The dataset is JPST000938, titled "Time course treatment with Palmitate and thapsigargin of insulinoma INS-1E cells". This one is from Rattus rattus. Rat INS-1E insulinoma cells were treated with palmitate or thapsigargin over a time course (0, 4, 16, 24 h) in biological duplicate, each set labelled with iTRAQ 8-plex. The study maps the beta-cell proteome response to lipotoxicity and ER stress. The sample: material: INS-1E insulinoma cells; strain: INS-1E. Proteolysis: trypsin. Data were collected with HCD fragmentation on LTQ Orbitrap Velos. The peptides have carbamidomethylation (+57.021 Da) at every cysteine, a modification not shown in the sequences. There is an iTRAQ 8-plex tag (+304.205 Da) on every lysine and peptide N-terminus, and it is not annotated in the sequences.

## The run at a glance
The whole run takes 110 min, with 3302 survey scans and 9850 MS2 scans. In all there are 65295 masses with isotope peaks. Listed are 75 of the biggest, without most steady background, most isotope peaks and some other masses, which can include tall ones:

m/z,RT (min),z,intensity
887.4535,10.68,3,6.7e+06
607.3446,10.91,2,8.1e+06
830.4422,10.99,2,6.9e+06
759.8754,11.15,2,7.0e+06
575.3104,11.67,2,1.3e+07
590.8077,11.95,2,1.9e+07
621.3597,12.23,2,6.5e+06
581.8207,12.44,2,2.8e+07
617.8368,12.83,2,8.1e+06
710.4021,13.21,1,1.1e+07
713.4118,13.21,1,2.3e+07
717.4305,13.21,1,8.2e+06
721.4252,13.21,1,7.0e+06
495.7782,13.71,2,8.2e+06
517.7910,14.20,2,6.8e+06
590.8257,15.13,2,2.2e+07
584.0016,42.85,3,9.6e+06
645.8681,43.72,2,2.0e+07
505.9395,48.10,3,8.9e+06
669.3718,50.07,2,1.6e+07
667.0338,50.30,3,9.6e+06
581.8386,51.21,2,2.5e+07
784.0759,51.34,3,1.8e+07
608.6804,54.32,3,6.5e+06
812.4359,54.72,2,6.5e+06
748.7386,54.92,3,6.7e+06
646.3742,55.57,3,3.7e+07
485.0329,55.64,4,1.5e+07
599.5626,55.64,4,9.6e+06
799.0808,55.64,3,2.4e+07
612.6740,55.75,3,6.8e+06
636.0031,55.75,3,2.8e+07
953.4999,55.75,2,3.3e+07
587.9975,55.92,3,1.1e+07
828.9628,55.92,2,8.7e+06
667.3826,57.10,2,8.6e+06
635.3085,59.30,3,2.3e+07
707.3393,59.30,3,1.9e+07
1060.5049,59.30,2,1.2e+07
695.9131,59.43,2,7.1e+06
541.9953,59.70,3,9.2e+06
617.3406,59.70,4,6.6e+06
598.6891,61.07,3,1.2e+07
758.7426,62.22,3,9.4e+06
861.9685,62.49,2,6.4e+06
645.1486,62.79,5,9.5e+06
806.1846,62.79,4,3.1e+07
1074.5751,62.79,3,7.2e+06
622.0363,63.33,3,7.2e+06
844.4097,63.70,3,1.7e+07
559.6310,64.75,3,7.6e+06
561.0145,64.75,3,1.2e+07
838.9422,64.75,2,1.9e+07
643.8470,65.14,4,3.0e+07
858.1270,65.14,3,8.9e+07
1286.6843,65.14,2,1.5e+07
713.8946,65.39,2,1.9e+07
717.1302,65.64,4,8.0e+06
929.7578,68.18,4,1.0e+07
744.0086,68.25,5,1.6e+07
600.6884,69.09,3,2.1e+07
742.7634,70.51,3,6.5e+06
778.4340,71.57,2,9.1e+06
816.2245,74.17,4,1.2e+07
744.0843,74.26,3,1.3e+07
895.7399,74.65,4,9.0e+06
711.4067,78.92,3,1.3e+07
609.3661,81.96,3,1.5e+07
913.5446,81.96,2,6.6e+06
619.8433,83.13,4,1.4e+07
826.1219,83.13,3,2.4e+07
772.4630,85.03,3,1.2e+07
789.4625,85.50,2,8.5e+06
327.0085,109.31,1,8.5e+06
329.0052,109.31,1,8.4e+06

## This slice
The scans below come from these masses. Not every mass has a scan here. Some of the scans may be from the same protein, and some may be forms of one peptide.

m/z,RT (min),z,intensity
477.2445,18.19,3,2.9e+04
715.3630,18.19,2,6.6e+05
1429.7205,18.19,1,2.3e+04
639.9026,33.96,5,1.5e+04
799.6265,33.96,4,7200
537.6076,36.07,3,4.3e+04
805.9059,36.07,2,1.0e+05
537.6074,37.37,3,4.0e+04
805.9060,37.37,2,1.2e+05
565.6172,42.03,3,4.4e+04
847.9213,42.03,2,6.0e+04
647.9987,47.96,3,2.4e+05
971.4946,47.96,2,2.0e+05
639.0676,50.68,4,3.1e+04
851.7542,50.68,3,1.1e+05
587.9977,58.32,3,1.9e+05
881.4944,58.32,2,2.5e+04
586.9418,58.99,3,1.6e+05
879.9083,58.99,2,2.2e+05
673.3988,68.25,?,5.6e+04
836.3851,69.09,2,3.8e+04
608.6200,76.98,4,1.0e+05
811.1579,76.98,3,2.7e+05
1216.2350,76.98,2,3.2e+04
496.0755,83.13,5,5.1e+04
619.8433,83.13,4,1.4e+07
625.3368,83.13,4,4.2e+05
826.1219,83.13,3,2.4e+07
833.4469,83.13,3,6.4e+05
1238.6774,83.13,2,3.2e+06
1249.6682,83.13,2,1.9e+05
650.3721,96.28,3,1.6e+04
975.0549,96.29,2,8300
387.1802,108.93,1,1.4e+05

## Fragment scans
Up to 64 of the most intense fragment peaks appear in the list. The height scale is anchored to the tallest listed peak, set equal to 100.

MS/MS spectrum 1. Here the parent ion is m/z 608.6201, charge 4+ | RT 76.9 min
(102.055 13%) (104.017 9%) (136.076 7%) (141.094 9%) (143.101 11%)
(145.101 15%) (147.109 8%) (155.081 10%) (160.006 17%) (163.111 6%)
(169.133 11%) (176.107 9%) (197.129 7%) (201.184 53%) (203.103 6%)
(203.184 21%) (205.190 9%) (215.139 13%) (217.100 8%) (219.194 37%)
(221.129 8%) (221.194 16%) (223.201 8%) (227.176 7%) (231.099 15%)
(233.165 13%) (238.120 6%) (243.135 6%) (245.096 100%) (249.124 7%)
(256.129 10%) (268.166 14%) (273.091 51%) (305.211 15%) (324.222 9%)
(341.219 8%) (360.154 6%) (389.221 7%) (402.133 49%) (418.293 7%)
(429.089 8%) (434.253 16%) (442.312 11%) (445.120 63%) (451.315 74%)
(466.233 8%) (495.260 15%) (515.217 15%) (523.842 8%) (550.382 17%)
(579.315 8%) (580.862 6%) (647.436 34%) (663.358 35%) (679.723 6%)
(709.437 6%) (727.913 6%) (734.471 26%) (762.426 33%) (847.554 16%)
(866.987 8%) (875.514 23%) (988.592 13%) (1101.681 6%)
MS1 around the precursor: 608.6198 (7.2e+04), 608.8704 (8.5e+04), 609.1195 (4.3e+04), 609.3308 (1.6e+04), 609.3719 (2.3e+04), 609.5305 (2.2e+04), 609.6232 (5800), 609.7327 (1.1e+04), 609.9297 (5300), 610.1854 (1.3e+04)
Fragment ions:
* 451.315 = y1
* 550.382 = y2
* 647.436 = y3
* 324.222 = y3^2
* 734.471 = y4
* 847.554 = y5
* 434.253 = b1
* 663.358 = b3
* 762.426 = b4
* 875.514 = b5
* 988.592 = b6
* 1101.681 = b7
* 238.120 = internal TPG-H2O
* 256.129 = internal TPG
* 268.166 = internal PGI
* 341.219 = internal QVI
* 102.055 = imm. E
* 305.211 = whole tag
Suggested sequence: ETQVILLDTPGIISPVK 0.99
Source protein: GTPase Era, mitochondrial (Eral1, Q5EBA0, Rattus norvegicus)

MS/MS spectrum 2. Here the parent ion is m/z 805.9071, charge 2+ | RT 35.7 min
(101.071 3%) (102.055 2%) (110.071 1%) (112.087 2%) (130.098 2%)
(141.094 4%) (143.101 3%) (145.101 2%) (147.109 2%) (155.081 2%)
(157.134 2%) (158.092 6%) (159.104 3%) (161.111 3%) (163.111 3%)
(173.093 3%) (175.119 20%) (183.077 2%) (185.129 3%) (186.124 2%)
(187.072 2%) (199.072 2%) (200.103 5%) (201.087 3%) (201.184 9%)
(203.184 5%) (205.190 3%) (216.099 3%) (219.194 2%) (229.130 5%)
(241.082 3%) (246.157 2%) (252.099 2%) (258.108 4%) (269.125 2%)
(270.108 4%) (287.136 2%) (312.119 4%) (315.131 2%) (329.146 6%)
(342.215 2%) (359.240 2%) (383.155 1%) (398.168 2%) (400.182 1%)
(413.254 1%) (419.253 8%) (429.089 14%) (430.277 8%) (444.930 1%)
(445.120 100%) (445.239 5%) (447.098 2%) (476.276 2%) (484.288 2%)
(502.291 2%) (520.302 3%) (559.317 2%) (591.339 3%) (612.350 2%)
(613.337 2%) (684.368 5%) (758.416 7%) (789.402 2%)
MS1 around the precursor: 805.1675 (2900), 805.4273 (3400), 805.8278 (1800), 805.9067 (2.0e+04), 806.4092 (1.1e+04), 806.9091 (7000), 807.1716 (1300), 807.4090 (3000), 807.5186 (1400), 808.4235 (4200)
Fragment ions:
* 175.119 = y1
* 246.157 = y2
* 359.240 = y3
* 430.277 = y4
* 559.317 = y5
* 758.416 = y7
* 419.253 = b1
* 520.302 = b2
* 591.339 = b3
* 158.092 = y1-NH3
* 229.130 = y2-NH3
* 342.215 = y3-NH3
* 413.254 = y4-NH3
* 502.291 = b2-H2O
* 789.402 = b5-CH4SO
* 315.131 = internal DAQ
* 329.146 = internal AQE
* 400.182 = internal AQEA
* 101.071 = imm. Q
* 102.055 = imm. E
* 112.087 = imm. R-NH3
Suggested sequence: NTAM(+15.99)DAQEALAR 0.99
Source protein: Arginine/serine-rich coiled-coil protein 2 (Rsrc2, Q5PQR4, Rattus norvegicus)

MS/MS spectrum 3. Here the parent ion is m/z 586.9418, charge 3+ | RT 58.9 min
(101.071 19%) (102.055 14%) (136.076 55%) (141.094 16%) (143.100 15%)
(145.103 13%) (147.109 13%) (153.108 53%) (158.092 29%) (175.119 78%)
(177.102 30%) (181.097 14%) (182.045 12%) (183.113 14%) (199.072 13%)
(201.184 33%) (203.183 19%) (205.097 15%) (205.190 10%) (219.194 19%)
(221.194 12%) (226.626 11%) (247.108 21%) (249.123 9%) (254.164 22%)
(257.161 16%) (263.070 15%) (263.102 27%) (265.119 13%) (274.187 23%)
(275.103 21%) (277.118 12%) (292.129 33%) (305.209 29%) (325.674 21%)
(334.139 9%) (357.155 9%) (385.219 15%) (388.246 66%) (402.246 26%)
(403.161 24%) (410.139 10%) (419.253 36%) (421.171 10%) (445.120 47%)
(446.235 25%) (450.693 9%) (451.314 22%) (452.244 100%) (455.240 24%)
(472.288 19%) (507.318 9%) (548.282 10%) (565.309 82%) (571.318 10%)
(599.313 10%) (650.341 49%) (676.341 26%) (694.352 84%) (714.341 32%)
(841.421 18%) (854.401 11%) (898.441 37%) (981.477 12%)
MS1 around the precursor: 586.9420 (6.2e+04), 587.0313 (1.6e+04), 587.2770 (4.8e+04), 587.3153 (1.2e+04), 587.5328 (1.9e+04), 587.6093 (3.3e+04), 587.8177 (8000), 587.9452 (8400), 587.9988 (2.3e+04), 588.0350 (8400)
Fragment ions:
* 175.119 = y1
* 274.187 = y2
* 402.246 = y3
* 565.309 = y4
* 694.352 = y5
* 841.421 = y6
* 898.441 = y7
* 452.244 = b1
* 599.313 = b2
* 714.341 = b3
* 158.092 = y1-NH3
* 257.161 = y2-NH3
* 385.219 = y3-NH3
* 548.282 = y4-NH3
* 676.341 = y5-H2O
* 981.477 = y8-CH4SO
* 650.341 = b3-CH4SO
* 854.401 = b5-CH4SO
* 571.318 = a2
* 177.102 = internal GF-CO
* 205.097 = internal GF
* 249.123 = internal FE-CO
* 263.070 = internal DM(+15.99)
* 263.102 = internal FD
* 277.118 = internal FE
* 292.129 = internal YQ
* 334.139 = internal GFE
* 403.161 = internal EYQ-H2O
* 410.139 = internal FDM(+15.99)
* 421.171 = internal EYQ
* 101.071 = imm. Q
* 102.055 = imm. E
* 136.076 = imm. Y
* 305.209 = whole tag
Suggested sequence: M(+15.99)FDM(+15.99)GFEYQVR 0.99
Source protein: ATP-dependent RNA helicase DDX42 (Ddx42, A0A8I5ZLP6, Rattus norvegicus)

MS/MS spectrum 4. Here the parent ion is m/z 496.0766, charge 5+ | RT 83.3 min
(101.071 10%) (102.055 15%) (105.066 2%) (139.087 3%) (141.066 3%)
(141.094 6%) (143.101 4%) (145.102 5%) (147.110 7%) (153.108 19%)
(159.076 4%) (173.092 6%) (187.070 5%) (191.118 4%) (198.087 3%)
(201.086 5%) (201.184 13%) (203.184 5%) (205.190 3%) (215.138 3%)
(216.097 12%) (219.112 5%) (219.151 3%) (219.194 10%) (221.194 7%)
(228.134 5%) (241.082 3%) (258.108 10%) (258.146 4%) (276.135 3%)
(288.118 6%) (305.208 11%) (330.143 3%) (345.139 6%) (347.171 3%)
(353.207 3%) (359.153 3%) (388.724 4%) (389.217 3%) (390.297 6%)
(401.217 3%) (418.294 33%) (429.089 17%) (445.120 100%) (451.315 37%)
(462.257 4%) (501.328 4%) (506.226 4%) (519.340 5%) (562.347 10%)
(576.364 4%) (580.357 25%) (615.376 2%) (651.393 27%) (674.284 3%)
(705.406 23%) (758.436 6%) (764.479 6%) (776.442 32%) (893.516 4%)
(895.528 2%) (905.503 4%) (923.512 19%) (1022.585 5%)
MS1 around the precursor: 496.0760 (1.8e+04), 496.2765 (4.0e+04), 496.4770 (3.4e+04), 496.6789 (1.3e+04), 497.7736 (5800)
Fragment ions:
* 451.315 = y1
* 580.357 = y2
* 651.393 = y3
* 764.479 = y4
* 893.516 = y5
* 418.294 = b1
* 519.340 = b2
* 576.364 = b3
* 705.406 = b4
* 776.442 = b5
* 923.512 = b6
* 1022.585 = b7
* 562.347 = y2-H2O
* 501.328 = b2-H2O
* 758.436 = b5-H2O
* 905.503 = b6-H2O
* 390.297 = a1
* 141.066 = internal TG-H2O
* 159.076 = internal TG
* 173.092 = internal EA-CO
* 187.070 = internal GE
* 191.118 = internal AF-CO
* 198.087 = internal SQ-H2O
* 201.086 = internal EA
* 216.097 = internal SQ
* 219.112 = internal AF
* 228.134 = internal VQ
* 258.108 = internal QE
* 276.135 = internal QF
* 288.118 = internal TGE
* 345.139 = internal SQE
* 347.171 = internal QFA
* 359.153 = internal TGEA
* 101.071 = imm. Q
* 102.055 = imm. E
* 305.208 = whole tag
Suggested sequence: ITGEAFVQFASQELAEK 0.99
Source protein: Heterogeneous nuclear ribonucleoprotein F (Hnrnpf, Q794E4, Rattus norvegicus)

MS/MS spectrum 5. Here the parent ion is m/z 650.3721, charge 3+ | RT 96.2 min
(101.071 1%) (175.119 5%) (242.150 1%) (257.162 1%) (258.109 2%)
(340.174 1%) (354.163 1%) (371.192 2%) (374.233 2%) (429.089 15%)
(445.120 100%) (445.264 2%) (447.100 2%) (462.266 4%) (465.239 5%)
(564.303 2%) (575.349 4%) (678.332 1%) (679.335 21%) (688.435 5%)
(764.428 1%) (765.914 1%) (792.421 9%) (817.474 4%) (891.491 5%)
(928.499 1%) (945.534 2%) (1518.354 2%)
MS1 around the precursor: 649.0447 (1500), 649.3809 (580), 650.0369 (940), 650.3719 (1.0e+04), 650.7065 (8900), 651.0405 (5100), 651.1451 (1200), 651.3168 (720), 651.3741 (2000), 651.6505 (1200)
Fragment ions:
* 175.119 = y1
* 462.266 = y4
* 575.349 = y5
* 688.435 = y6
* 817.474 = y7
* 945.534 = y8
* 465.239 = b1
* 564.303 = b2
* 679.335 = b3
* 792.421 = b4
* 891.491 = b5
* 257.162 = y2-NH3
* 928.499 = y8-NH3
* 764.428 = a4
* 371.192 = internal IQE
* 101.071 = imm. Q
Suggested sequence: CVDLVIQELISTVR 0.99
Source protein: Dynamin-2 (Dnm2, P39052, Rattus norvegicus)

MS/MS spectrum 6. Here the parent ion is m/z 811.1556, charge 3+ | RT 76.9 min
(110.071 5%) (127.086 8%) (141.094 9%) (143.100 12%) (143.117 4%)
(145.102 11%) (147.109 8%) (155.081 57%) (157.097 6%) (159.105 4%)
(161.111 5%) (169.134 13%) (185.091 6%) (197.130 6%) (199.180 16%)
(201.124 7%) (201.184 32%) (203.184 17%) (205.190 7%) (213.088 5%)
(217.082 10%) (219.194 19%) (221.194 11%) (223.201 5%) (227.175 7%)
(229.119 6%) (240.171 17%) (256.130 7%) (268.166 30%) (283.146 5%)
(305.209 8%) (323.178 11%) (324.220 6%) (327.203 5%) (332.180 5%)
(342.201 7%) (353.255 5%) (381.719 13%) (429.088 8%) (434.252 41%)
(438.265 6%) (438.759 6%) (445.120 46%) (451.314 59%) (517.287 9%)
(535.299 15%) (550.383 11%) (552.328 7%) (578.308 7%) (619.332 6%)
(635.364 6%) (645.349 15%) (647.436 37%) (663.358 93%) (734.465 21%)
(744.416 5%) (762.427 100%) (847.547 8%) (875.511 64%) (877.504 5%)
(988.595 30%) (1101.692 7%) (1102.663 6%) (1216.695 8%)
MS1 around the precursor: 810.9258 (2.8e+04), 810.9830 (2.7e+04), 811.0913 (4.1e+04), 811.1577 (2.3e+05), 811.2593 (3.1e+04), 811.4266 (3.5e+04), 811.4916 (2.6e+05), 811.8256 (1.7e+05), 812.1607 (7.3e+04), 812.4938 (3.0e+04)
Same neutral mass as scan 1, at another charge and at about the same time. The peaks in common include scan 1's b5, b6, y1, y2, y3, y3^2, y4 and y5.
Fragment ions:
* 451.314 = y1
* 550.383 = y2
* 647.436 = y3
* 324.220 = y3^2
* 734.465 = y4
* 847.547 = y5
* 434.252 = b1
* 535.299 = b2
* 663.358 = b3
* 762.427 = b4
* 875.511 = b5
* 988.595 = b6
* 1216.695 = b8
* 517.287 = b2-H2O
* 645.349 = b3-H2O
* 744.416 = b4-H2O
* 635.364 = a3
* 127.086 = internal PG-CO
* 155.081 = internal PG
* 157.097 = internal SP-CO
* 169.134 = internal PV-CO
* 185.091 = internal SP
* 197.130 = internal PV
* 199.180 = internal IL-CO
* 201.124 = internal IS
* 217.082 = internal DT
* 227.175 = internal IL
* 229.119 = internal LD
* 256.130 = internal TPG
* 268.166 = internal PGI
* 342.201 = internal LLD
* 305.209 = whole tag
Suggested sequence: ETQVILLDTPGIISPVK 0.99
Source protein: GTPase Era, mitochondrial (Eral1, Q5EBA0, Rattus norvegicus)

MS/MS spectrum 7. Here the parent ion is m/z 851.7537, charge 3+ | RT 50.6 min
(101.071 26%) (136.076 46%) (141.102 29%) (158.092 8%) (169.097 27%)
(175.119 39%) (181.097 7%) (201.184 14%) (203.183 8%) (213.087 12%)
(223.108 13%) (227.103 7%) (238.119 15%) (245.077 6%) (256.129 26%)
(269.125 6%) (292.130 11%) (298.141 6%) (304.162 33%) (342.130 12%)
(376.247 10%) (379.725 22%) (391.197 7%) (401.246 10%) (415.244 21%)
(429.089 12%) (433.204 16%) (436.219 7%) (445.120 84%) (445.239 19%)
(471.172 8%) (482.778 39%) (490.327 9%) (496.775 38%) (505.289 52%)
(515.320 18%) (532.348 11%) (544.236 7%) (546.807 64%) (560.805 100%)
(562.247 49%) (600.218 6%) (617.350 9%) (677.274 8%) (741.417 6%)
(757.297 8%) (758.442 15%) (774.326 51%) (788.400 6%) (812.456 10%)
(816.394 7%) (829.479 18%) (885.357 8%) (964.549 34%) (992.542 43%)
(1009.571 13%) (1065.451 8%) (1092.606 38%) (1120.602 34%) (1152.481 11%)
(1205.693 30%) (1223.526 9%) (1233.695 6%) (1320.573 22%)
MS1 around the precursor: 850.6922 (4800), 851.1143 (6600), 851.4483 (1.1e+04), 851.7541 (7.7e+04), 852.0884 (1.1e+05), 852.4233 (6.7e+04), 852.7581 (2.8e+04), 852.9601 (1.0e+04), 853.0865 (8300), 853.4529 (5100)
Fragment ions:
* 175.119 = y1
* 304.162 = y2
* 433.204 = y3
* 562.247 = y4
* 677.274 = y5
* 774.326 = y6
* 1065.451 = y8
* 1152.481 = y9
* 1223.526 = y10
* 1320.573 = y11
* 376.247 = b1
* 532.348 = b2
* 758.442 = b4
* 379.725 = b4^2
* 829.479 = b5
* 415.244 = b5^2
* 992.542 = b6
* 496.775 = b6^2
* 1120.602 = b7
* 560.805 = b7^2
* 1233.695 = b8
* 617.350 = b8^2
* 158.092 = y1-NH3
* 544.236 = y4-H2O
* 757.297 = y6-NH3
* 885.357 = y7-NH3
* 515.320 = b2-NH3
* 741.417 = b4-NH3
* 812.456 = b5-NH3
* 964.549 = a6
* 1092.606 = a7
* 1205.693 = a8
* 141.102 = internal PA-CO
* 169.097 = internal PA
* 213.087 = internal PD
* 227.103 = internal PE
* 238.119 = internal PAS-H2O
* 245.077 = internal DE
* 256.129 = internal PAS
* 292.130 = internal YQ
* 298.141 = internal PEA
* 342.130 = internal PDE
* 471.172 = internal PDEE
* 600.218 = internal PDEEE
* 101.071 = imm. Q
* 136.076 = imm. Y
Suggested sequence: ARPEAYQIPASYQPDEEER 0.99
Source protein: RanBP-type and C3HC4-type zinc finger-containing protein 1 (Rbck1, Q62921, Rattus norvegicus)

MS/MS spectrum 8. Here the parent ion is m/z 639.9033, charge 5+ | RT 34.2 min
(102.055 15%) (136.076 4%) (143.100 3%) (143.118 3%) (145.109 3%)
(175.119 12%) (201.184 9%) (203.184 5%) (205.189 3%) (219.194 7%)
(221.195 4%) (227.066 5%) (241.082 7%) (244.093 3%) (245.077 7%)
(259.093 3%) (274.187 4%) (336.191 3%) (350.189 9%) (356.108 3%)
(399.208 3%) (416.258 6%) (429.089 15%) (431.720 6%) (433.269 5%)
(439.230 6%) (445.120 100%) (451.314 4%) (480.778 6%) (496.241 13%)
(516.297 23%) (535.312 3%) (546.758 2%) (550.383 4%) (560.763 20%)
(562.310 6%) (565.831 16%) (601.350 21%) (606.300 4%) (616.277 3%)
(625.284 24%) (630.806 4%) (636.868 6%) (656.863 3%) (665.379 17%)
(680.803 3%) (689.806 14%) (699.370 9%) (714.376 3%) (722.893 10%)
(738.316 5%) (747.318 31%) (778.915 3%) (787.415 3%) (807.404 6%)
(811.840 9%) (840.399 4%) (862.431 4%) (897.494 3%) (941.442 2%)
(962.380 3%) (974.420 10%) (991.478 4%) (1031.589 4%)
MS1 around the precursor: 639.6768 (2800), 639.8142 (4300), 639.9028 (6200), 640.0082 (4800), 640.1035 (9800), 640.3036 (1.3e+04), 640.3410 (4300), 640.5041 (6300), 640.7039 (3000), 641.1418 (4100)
Fragment ions:
* 175.119 = y1
* 399.208 = y3
* 416.258 = y4^2
* 480.778 = y5^2
* 1031.589 = y6
* 516.297 = y6^2
* 565.831 = y7^2
* 601.350 = y8^2
* 636.868 = y9^2
* 665.379 = y10^2
* 722.893 = y11^2
* 787.415 = y12^2
* 433.269 = b1
* 562.310 = b2
* 699.370 = b3
* 350.189 = b3^2
* 862.431 = b4
* 431.720 = b4^2
* 991.478 = b5
* 496.241 = b5^2
* 560.763 = b6^2
* 625.284 = b7^2
* 689.806 = b8^2
* 747.318 = b9^2
* 811.840 = b10^2
* 962.380 = b13^2
* 656.863 = y10-NH3^2
* 714.376 = y11-NH3^2
* 616.277 = b7-H2O^2
* 680.803 = b8-H2O^2
* 738.316 = b9-H2O^2
* 227.066 = internal ED-H2O
* 241.082 = internal EE-H2O
* 244.093 = internal DGA
* 245.077 = internal ED
* 259.093 = internal EE
* 102.055 = imm. E
* 136.076 = imm. Y
Suggested sequence: QEHYEEEEDEEDGAAVAEKSHR 0.99
Source protein: Golgi integral membrane protein 4 (Golim4, Q5BJK8, Rattus norvegicus)

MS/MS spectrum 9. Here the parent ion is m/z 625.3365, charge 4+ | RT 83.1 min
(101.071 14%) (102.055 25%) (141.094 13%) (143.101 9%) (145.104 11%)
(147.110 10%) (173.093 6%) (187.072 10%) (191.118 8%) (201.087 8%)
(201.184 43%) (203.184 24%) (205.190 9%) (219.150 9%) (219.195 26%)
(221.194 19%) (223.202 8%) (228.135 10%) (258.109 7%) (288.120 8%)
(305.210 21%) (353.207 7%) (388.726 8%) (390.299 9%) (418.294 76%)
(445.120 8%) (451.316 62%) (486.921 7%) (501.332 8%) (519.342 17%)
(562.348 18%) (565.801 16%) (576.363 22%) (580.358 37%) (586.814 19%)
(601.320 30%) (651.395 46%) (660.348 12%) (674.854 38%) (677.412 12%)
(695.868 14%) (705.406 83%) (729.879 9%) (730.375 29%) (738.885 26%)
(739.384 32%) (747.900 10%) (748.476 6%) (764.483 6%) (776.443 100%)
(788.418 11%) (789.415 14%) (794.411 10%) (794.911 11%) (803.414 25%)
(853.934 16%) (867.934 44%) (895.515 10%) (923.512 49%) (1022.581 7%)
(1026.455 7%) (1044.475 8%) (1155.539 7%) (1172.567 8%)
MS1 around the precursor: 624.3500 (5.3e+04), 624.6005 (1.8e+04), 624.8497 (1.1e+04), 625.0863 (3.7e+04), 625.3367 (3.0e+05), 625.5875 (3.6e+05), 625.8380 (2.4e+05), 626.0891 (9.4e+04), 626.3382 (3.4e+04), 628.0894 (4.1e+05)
Relative to scan 4, the neutral mass is about 21.97 Da heavier. Recurring here: that scan's b4, b5, b6, b7, y1, y2, y3 and y4.
Fragment ions:
* 451.316 = y1
* 580.358 = y2
* 651.395 = y3
* 764.483 = y4
* 565.801 = y7^2
* 601.320 = y8^2
* 674.854 = y9^2
* 738.885 = y10^2
* 788.418 = y11^2
* 418.294 = b1
* 519.342 = b2
* 576.363 = b3
* 705.406 = b4
* 776.443 = b5
* 923.512 = b6
* 1022.581 = b7
* 562.348 = y2-H2O
* 729.879 = y10-H2O^2
* 730.375 = y10-NH3^2
* 501.332 = b2-H2O
* 390.299 = a1
* 677.412 = a4
* 895.515 = a6
* 173.093 = internal EA-CO
* 187.072 = internal GE
* 201.087 = internal EA
* 228.135 = internal VQ
* 258.109 = internal GEA
* 288.120 = internal TGE
* 101.071 = imm. Q
* 102.055 = imm. E
* 305.210 = whole tag
* 739.384 = y10^2 isotope
Suggested sequence: ITGEAFVQFASQELAEK with a sodium ion in place of a proton (+21.982 Da) (unlocalised) 0.90
Source protein: Heterogeneous nuclear ribonucleoprotein F (Hnrnpf, Q794E4, Rattus norvegicus)

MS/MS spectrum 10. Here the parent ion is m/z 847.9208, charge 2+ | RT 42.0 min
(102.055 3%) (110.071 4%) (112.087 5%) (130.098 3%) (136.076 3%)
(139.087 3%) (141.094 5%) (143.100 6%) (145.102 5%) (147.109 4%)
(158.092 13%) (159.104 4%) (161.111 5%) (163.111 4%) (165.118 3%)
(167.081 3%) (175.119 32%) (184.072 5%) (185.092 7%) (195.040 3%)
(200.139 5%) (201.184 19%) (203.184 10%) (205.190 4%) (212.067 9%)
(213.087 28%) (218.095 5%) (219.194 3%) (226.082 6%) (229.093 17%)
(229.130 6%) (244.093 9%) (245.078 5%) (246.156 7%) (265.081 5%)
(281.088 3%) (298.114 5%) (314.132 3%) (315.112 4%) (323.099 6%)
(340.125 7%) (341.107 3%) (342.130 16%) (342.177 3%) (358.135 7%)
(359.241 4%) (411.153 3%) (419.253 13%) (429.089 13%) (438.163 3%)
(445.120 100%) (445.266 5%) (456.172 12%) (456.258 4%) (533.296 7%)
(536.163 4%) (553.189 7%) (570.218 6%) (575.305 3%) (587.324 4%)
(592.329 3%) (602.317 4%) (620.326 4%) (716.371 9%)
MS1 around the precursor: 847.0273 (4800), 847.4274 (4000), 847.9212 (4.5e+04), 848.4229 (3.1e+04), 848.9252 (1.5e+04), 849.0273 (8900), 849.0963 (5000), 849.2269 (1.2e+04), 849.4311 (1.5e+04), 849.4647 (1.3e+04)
Fragment ions:
* 175.119 = y1
* 246.156 = y2
* 359.241 = y3
* 587.324 = y5
* 716.371 = y6
* 419.253 = b1
* 533.296 = b2
* 620.326 = b3
* 158.092 = y1-NH3
* 229.130 = y2-NH3
* 456.258 = y4-NH3
* 602.317 = b3-H2O
* 592.329 = a3
* 340.125 = internal ENN-H2O
* 342.130 = internal PDE
* 342.177 = internal NNI
* 358.135 = internal ENN
* 456.172 = internal PDEN
* 570.218 = internal PDENN
* 102.055 = imm. E
* 112.087 = imm. R-NH3
Suggested sequence: NNSFPDENNIAR 0.99
Source protein: Ecotropic viral integration site 5 (Evi5, A0A8I5ZM01, Rattus norvegicus)

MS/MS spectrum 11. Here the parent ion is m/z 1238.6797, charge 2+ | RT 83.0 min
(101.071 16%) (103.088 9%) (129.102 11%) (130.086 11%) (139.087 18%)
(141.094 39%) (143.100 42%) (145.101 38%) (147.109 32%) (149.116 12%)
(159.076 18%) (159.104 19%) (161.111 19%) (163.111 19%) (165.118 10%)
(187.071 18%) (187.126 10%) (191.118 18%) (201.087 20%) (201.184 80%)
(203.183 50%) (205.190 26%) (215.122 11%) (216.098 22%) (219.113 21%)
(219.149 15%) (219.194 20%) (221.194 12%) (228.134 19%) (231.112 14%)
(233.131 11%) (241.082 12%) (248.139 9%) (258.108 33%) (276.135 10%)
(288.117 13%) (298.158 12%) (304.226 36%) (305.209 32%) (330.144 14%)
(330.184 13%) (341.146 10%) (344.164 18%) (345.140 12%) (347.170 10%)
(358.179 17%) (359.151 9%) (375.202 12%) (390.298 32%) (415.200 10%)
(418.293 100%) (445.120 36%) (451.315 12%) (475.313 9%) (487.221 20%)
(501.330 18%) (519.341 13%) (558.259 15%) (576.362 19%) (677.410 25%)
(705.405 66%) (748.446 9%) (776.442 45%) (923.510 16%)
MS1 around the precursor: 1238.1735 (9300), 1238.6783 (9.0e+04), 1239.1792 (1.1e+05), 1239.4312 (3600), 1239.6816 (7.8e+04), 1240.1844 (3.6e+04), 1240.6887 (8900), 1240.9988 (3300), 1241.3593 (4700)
The same neutral mass as scan 4, at another charge and at about the same time. The peaks in common include scan 4's b1, b2, b3, b4, b5, b6 and y1.
Fragment ions:
* 451.315 = y1
* 418.293 = b1
* 519.341 = b2
* 576.362 = b3
* 705.405 = b4
* 776.442 = b5
* 923.510 = b6
* 501.330 = b2-H2O
* 390.298 = a1
* 677.410 = a4
* 748.446 = a5
* 258.108 = internal GEA
* 288.117 = internal TGE
* 345.140 = internal SQE
* 347.170 = internal QFA
* 359.151 = internal TGEA
* 375.202 = internal FVQ
* 101.071 = imm. Q
* 305.209 = whole tag
Suggested sequence: ITGEAFVQFASQELAEK 0.90
Source protein: Heterogeneous nuclear ribonucleoprotein F (Hnrnpf, Q794E4, Rattus norvegicus)

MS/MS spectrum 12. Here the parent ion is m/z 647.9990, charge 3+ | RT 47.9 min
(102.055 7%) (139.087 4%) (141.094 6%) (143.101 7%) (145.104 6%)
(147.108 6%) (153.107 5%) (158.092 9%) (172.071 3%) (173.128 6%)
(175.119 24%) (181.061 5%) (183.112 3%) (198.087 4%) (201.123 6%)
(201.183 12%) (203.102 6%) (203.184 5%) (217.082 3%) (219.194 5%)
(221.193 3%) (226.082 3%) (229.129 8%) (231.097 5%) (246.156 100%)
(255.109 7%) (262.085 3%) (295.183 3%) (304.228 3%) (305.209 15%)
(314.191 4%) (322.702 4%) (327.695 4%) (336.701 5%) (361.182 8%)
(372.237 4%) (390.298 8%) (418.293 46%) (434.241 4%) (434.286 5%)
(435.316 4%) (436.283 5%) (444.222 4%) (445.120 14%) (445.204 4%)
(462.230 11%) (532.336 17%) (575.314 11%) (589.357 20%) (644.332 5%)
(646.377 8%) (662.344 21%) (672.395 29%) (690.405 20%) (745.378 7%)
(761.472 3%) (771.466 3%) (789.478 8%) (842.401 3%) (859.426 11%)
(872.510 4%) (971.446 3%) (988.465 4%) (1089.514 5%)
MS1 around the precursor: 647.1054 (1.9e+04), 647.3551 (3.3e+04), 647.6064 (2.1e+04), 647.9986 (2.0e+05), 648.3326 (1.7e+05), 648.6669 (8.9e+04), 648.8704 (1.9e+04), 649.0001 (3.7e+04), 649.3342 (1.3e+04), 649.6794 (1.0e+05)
Fragment ions:
* 175.119 = y1
* 246.156 = y2
* 361.182 = y3
* 462.230 = y4
* 575.314 = y5
* 662.344 = y6
* 418.293 = b1
* 532.336 = b2
* 589.357 = b3
* 690.405 = b4
* 789.478 = b5
* 158.092 = y1-NH3
* 229.129 = y2-NH3
* 444.222 = y4-H2O
* 445.204 = y4-NH3
* 644.332 = y6-H2O
* 745.378 = y7-CH4SO
* 859.426 = y8-CH4SO
* 988.465 = y9-CH4SO
* 1089.514 = y10-CH4SO
* 672.395 = b4-H2O
* 771.466 = b5-H2O
* 872.510 = b6-H2O
* 390.298 = a1
* 761.472 = a5
* 172.071 = internal NG
* 173.128 = internal TV-CO
* 183.112 = internal TV-H2O
* 201.123 = internal TV
* 203.102 = internal TE-CO
* 217.082 = internal TD
* 231.097 = internal TE
* 262.085 = internal NM(+15.99)
* 102.055 = imm. E
* 305.209 = whole tag
Suggested sequence: INGTVTENM(+15.99)SLTDAR 0.99
Source protein: Tight junction protein 2 (Tjp2, A0ABK0LFN1, Rattus norvegicus)

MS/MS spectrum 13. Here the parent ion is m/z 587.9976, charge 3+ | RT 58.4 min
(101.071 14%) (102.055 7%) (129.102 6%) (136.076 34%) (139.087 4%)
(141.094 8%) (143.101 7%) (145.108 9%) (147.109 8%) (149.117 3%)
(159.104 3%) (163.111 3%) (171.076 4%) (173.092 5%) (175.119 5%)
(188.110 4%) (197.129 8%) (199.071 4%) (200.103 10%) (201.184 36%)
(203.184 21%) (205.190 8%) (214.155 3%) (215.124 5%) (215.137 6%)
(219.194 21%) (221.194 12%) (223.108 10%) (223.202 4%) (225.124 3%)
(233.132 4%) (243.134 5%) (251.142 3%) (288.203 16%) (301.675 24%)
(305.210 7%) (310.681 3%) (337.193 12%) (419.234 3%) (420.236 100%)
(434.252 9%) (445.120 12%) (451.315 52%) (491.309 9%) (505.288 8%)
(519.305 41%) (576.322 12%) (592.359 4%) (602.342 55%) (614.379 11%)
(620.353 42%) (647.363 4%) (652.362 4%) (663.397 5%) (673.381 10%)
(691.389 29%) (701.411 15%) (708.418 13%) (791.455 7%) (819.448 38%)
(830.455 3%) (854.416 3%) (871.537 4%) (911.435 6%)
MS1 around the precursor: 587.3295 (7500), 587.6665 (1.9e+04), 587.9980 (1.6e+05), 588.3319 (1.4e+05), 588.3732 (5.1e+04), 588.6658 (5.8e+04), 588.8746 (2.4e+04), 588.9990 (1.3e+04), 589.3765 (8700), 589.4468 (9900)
Fragment ions:
* 451.315 = y1
* 614.379 = y2
* 701.411 = y3
* 830.455 = y4
* 420.236 = b1
* 519.305 = b2
* 620.353 = b3
* 691.389 = b4
* 819.448 = b5
* 602.342 = b3-H2O
* 673.381 = b4-H2O
* 491.309 = a2
* 592.359 = a3
* 663.397 = a4
* 791.455 = a5
* 173.092 = internal TA
* 200.103 = internal AQ
* 215.137 = internal LE-CO
* 225.124 = internal LE-H2O
* 243.134 = internal LE
* 101.071 = imm. Q
* 102.055 = imm. E
* 136.076 = imm. Y
* 305.210 = whole tag
Suggested sequence: DVTAQLESYK 0.99
Source protein: Hyaluronan-mediated motility receptor (Hmmr, P97779, Rattus norvegicus)

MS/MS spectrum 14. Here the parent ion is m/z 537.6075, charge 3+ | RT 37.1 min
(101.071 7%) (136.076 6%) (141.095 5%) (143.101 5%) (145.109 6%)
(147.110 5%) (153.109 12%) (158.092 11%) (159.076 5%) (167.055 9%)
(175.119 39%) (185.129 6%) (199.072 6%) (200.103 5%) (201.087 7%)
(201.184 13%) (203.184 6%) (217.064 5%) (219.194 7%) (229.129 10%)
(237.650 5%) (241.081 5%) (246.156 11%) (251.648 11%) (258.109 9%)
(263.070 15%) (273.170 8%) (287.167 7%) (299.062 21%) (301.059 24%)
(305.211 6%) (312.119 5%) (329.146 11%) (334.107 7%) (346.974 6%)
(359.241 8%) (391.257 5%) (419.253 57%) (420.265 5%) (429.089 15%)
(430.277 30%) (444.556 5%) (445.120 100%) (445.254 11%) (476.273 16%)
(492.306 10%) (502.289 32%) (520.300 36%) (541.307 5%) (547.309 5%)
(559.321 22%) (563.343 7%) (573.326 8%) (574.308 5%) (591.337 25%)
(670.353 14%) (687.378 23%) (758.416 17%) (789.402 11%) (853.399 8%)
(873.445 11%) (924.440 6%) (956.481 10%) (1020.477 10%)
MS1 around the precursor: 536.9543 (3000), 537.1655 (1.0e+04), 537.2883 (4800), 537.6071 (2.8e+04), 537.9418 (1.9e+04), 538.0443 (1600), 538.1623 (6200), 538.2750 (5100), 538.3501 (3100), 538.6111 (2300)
Same neutral mass as scan 2, at another charge. Recurring here: scan 2's b2, b3, y1, y2, y3, y4, y5 and y7.
Fragment ions:
* 175.119 = y1
* 246.156 = y2
* 359.241 = y3
* 430.277 = y4
* 559.321 = y5
* 687.378 = y6
* 758.416 = y7
* 873.445 = y8
* 1020.477 = y9
* 419.253 = b1
* 520.300 = b2
* 591.337 = b3
* 853.399 = b5
* 924.440 = b6
* 158.092 = y1-NH3
* 229.129 = y2-NH3
* 541.307 = y5-H2O
* 670.353 = y6-NH3
* 956.481 = y9-CH4SO
* 502.289 = b2-H2O
* 573.326 = b3-H2O
* 574.308 = b3-NH3
* 789.402 = b5-CH4SO
* 391.257 = a1
* 492.306 = a2
* 563.343 = a3
* 185.129 = internal AL
* 200.103 = internal AQ
* 201.087 = internal EA
* 258.109 = internal QE
* 263.070 = internal M(+15.99)D
* 329.146 = internal AQE
* 334.107 = internal AM(+15.99)D
* 101.071 = imm. Q
* 305.211 = whole tag
Suggested sequence: NTAM(+15.99)DAQEALAR 0.99
Source protein: Arginine/serine-rich coiled-coil protein 2 (Rsrc2, Q5PQR4, Rattus norvegicus)

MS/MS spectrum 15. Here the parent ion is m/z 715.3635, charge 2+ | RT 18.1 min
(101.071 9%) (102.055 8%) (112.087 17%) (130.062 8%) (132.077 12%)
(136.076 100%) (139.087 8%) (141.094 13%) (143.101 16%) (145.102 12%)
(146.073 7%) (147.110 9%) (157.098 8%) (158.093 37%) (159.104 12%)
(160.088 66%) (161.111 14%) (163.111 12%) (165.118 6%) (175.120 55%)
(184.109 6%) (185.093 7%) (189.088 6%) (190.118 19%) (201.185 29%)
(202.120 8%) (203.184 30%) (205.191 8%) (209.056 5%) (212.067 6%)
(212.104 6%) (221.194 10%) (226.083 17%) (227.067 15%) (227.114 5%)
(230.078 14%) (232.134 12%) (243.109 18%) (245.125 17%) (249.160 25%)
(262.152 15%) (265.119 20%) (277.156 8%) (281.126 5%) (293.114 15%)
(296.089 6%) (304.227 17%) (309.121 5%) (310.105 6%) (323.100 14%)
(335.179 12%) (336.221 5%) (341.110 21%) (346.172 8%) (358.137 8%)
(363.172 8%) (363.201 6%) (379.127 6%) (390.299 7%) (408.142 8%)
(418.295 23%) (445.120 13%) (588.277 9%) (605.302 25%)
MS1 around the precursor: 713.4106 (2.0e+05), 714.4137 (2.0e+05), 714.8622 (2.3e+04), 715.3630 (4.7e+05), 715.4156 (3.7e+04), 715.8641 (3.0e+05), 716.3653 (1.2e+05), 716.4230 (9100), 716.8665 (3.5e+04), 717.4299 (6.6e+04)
Fragment ions:
* 175.120 = y1
* 262.152 = y2
* 363.201 = y3
* 605.302 = y5
* 418.295 = b1
* 158.093 = y1-NH3
* 245.125 = y2-NH3
* 346.172 = y3-NH3
* 588.277 = y5-NH3
* 390.299 = a1
* 358.137 = internal DNQ
* 408.142 = internal YED
* 101.071 = imm. Q
* 102.055 = imm. E
* 112.087 = imm. R-NH3
* 136.076 = imm. Y
Suggested sequence: LYEDNQTSR 0.99
Source protein: Guanine nucleotide-binding protein G(z) subunit alpha (Gnaz, P19627, Rattus norvegicus)

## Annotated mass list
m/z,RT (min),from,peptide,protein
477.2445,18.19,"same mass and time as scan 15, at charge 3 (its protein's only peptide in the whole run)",LYEDNQTSR,Gnaz (rests on one peptide)
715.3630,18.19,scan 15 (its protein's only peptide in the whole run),LYEDNQTSR,Gnaz (rests on one peptide)
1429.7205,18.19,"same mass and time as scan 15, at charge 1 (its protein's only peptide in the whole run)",LYEDNQTSR,Gnaz (rests on one peptide)
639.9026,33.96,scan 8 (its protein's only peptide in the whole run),QEHYEEEEDEEDGAAVAEKSHR,Golim4 (rests on one peptide)
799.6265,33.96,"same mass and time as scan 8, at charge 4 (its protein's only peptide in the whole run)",QEHYEEEEDEEDGAAVAEKSHR,Golim4 (rests on one peptide)
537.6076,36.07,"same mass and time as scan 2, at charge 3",NTAM(+15.99)DAQEALAR,Rsrc2
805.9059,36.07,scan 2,NTAM(+15.99)DAQEALAR,Rsrc2
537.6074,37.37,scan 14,NTAM(+15.99)DAQEALAR,Rsrc2
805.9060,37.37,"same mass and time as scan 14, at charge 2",NTAM(+15.99)DAQEALAR,Rsrc2
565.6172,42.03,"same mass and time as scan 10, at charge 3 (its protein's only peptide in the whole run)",NNSFPDENNIAR,Evi5 (rests on one peptide)
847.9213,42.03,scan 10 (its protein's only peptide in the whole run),NNSFPDENNIAR,Evi5 (rests on one peptide)
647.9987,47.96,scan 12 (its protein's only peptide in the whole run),INGTVTENM(+15.99)SLTDAR,Tjp2 (rests on one peptide)
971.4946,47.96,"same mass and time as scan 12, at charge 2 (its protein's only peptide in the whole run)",INGTVTENM(+15.99)SLTDAR,Tjp2 (rests on one peptide)
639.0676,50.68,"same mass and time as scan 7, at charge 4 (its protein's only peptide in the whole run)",ARPEAYQIPASYQPDEEER,Rbck1 (rests on one peptide)
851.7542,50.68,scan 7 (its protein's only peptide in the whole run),ARPEAYQIPASYQPDEEER,Rbck1 (rests on one peptide)
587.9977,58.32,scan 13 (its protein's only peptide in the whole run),DVTAQLESYK,Hmmr (rests on one peptide)
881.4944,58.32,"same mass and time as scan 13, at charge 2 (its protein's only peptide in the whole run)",DVTAQLESYK,Hmmr (rests on one peptide)
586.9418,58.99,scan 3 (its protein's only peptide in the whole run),M(+15.99)FDM(+15.99)GFEYQVR,Ddx42 (rests on one peptide)
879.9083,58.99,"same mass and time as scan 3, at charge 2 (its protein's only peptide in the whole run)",M(+15.99)FDM(+15.99)GFEYQVR,Ddx42 (rests on one peptide)
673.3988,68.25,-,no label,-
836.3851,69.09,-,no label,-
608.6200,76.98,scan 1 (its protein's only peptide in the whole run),ETQVILLDTPGIISPVK,Eral1 (rests on one peptide)
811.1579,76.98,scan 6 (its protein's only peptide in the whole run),ETQVILLDTPGIISPVK,Eral1 (rests on one peptide)
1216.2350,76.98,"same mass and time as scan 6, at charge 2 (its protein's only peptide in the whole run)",ETQVILLDTPGIISPVK,Eral1 (rests on one peptide)
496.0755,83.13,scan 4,ITGEAFVQFASQELAEK,Hnrnpf
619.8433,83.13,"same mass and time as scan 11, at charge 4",ITGEAFVQFASQELAEK,Hnrnpf
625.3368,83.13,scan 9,ITGEAFVQFASQELAEK + a sodium ion in place of a proton (+21.982 Da) (site open),Hnrnpf
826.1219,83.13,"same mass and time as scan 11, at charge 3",ITGEAFVQFASQELAEK,Hnrnpf
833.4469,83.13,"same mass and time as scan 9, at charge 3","ITGEAFVQFASQELAEK and a sodium ion in place of a proton (+21.982 Da), position not fixed by the fragments",Hnrnpf
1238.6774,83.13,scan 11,ITGEAFVQFASQELAEK,Hnrnpf
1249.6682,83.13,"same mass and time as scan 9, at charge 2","ITGEAFVQFASQELAEK and a sodium ion in place of a proton (+21.982 Da), position not fixed by the fragments",Hnrnpf
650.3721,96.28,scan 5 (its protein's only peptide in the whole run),CVDLVIQELISTVR,Dnm2 (rests on one peptide)
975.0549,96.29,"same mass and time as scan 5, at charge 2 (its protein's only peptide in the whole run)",CVDLVIQELISTVR,Dnm2 (rests on one peptide)
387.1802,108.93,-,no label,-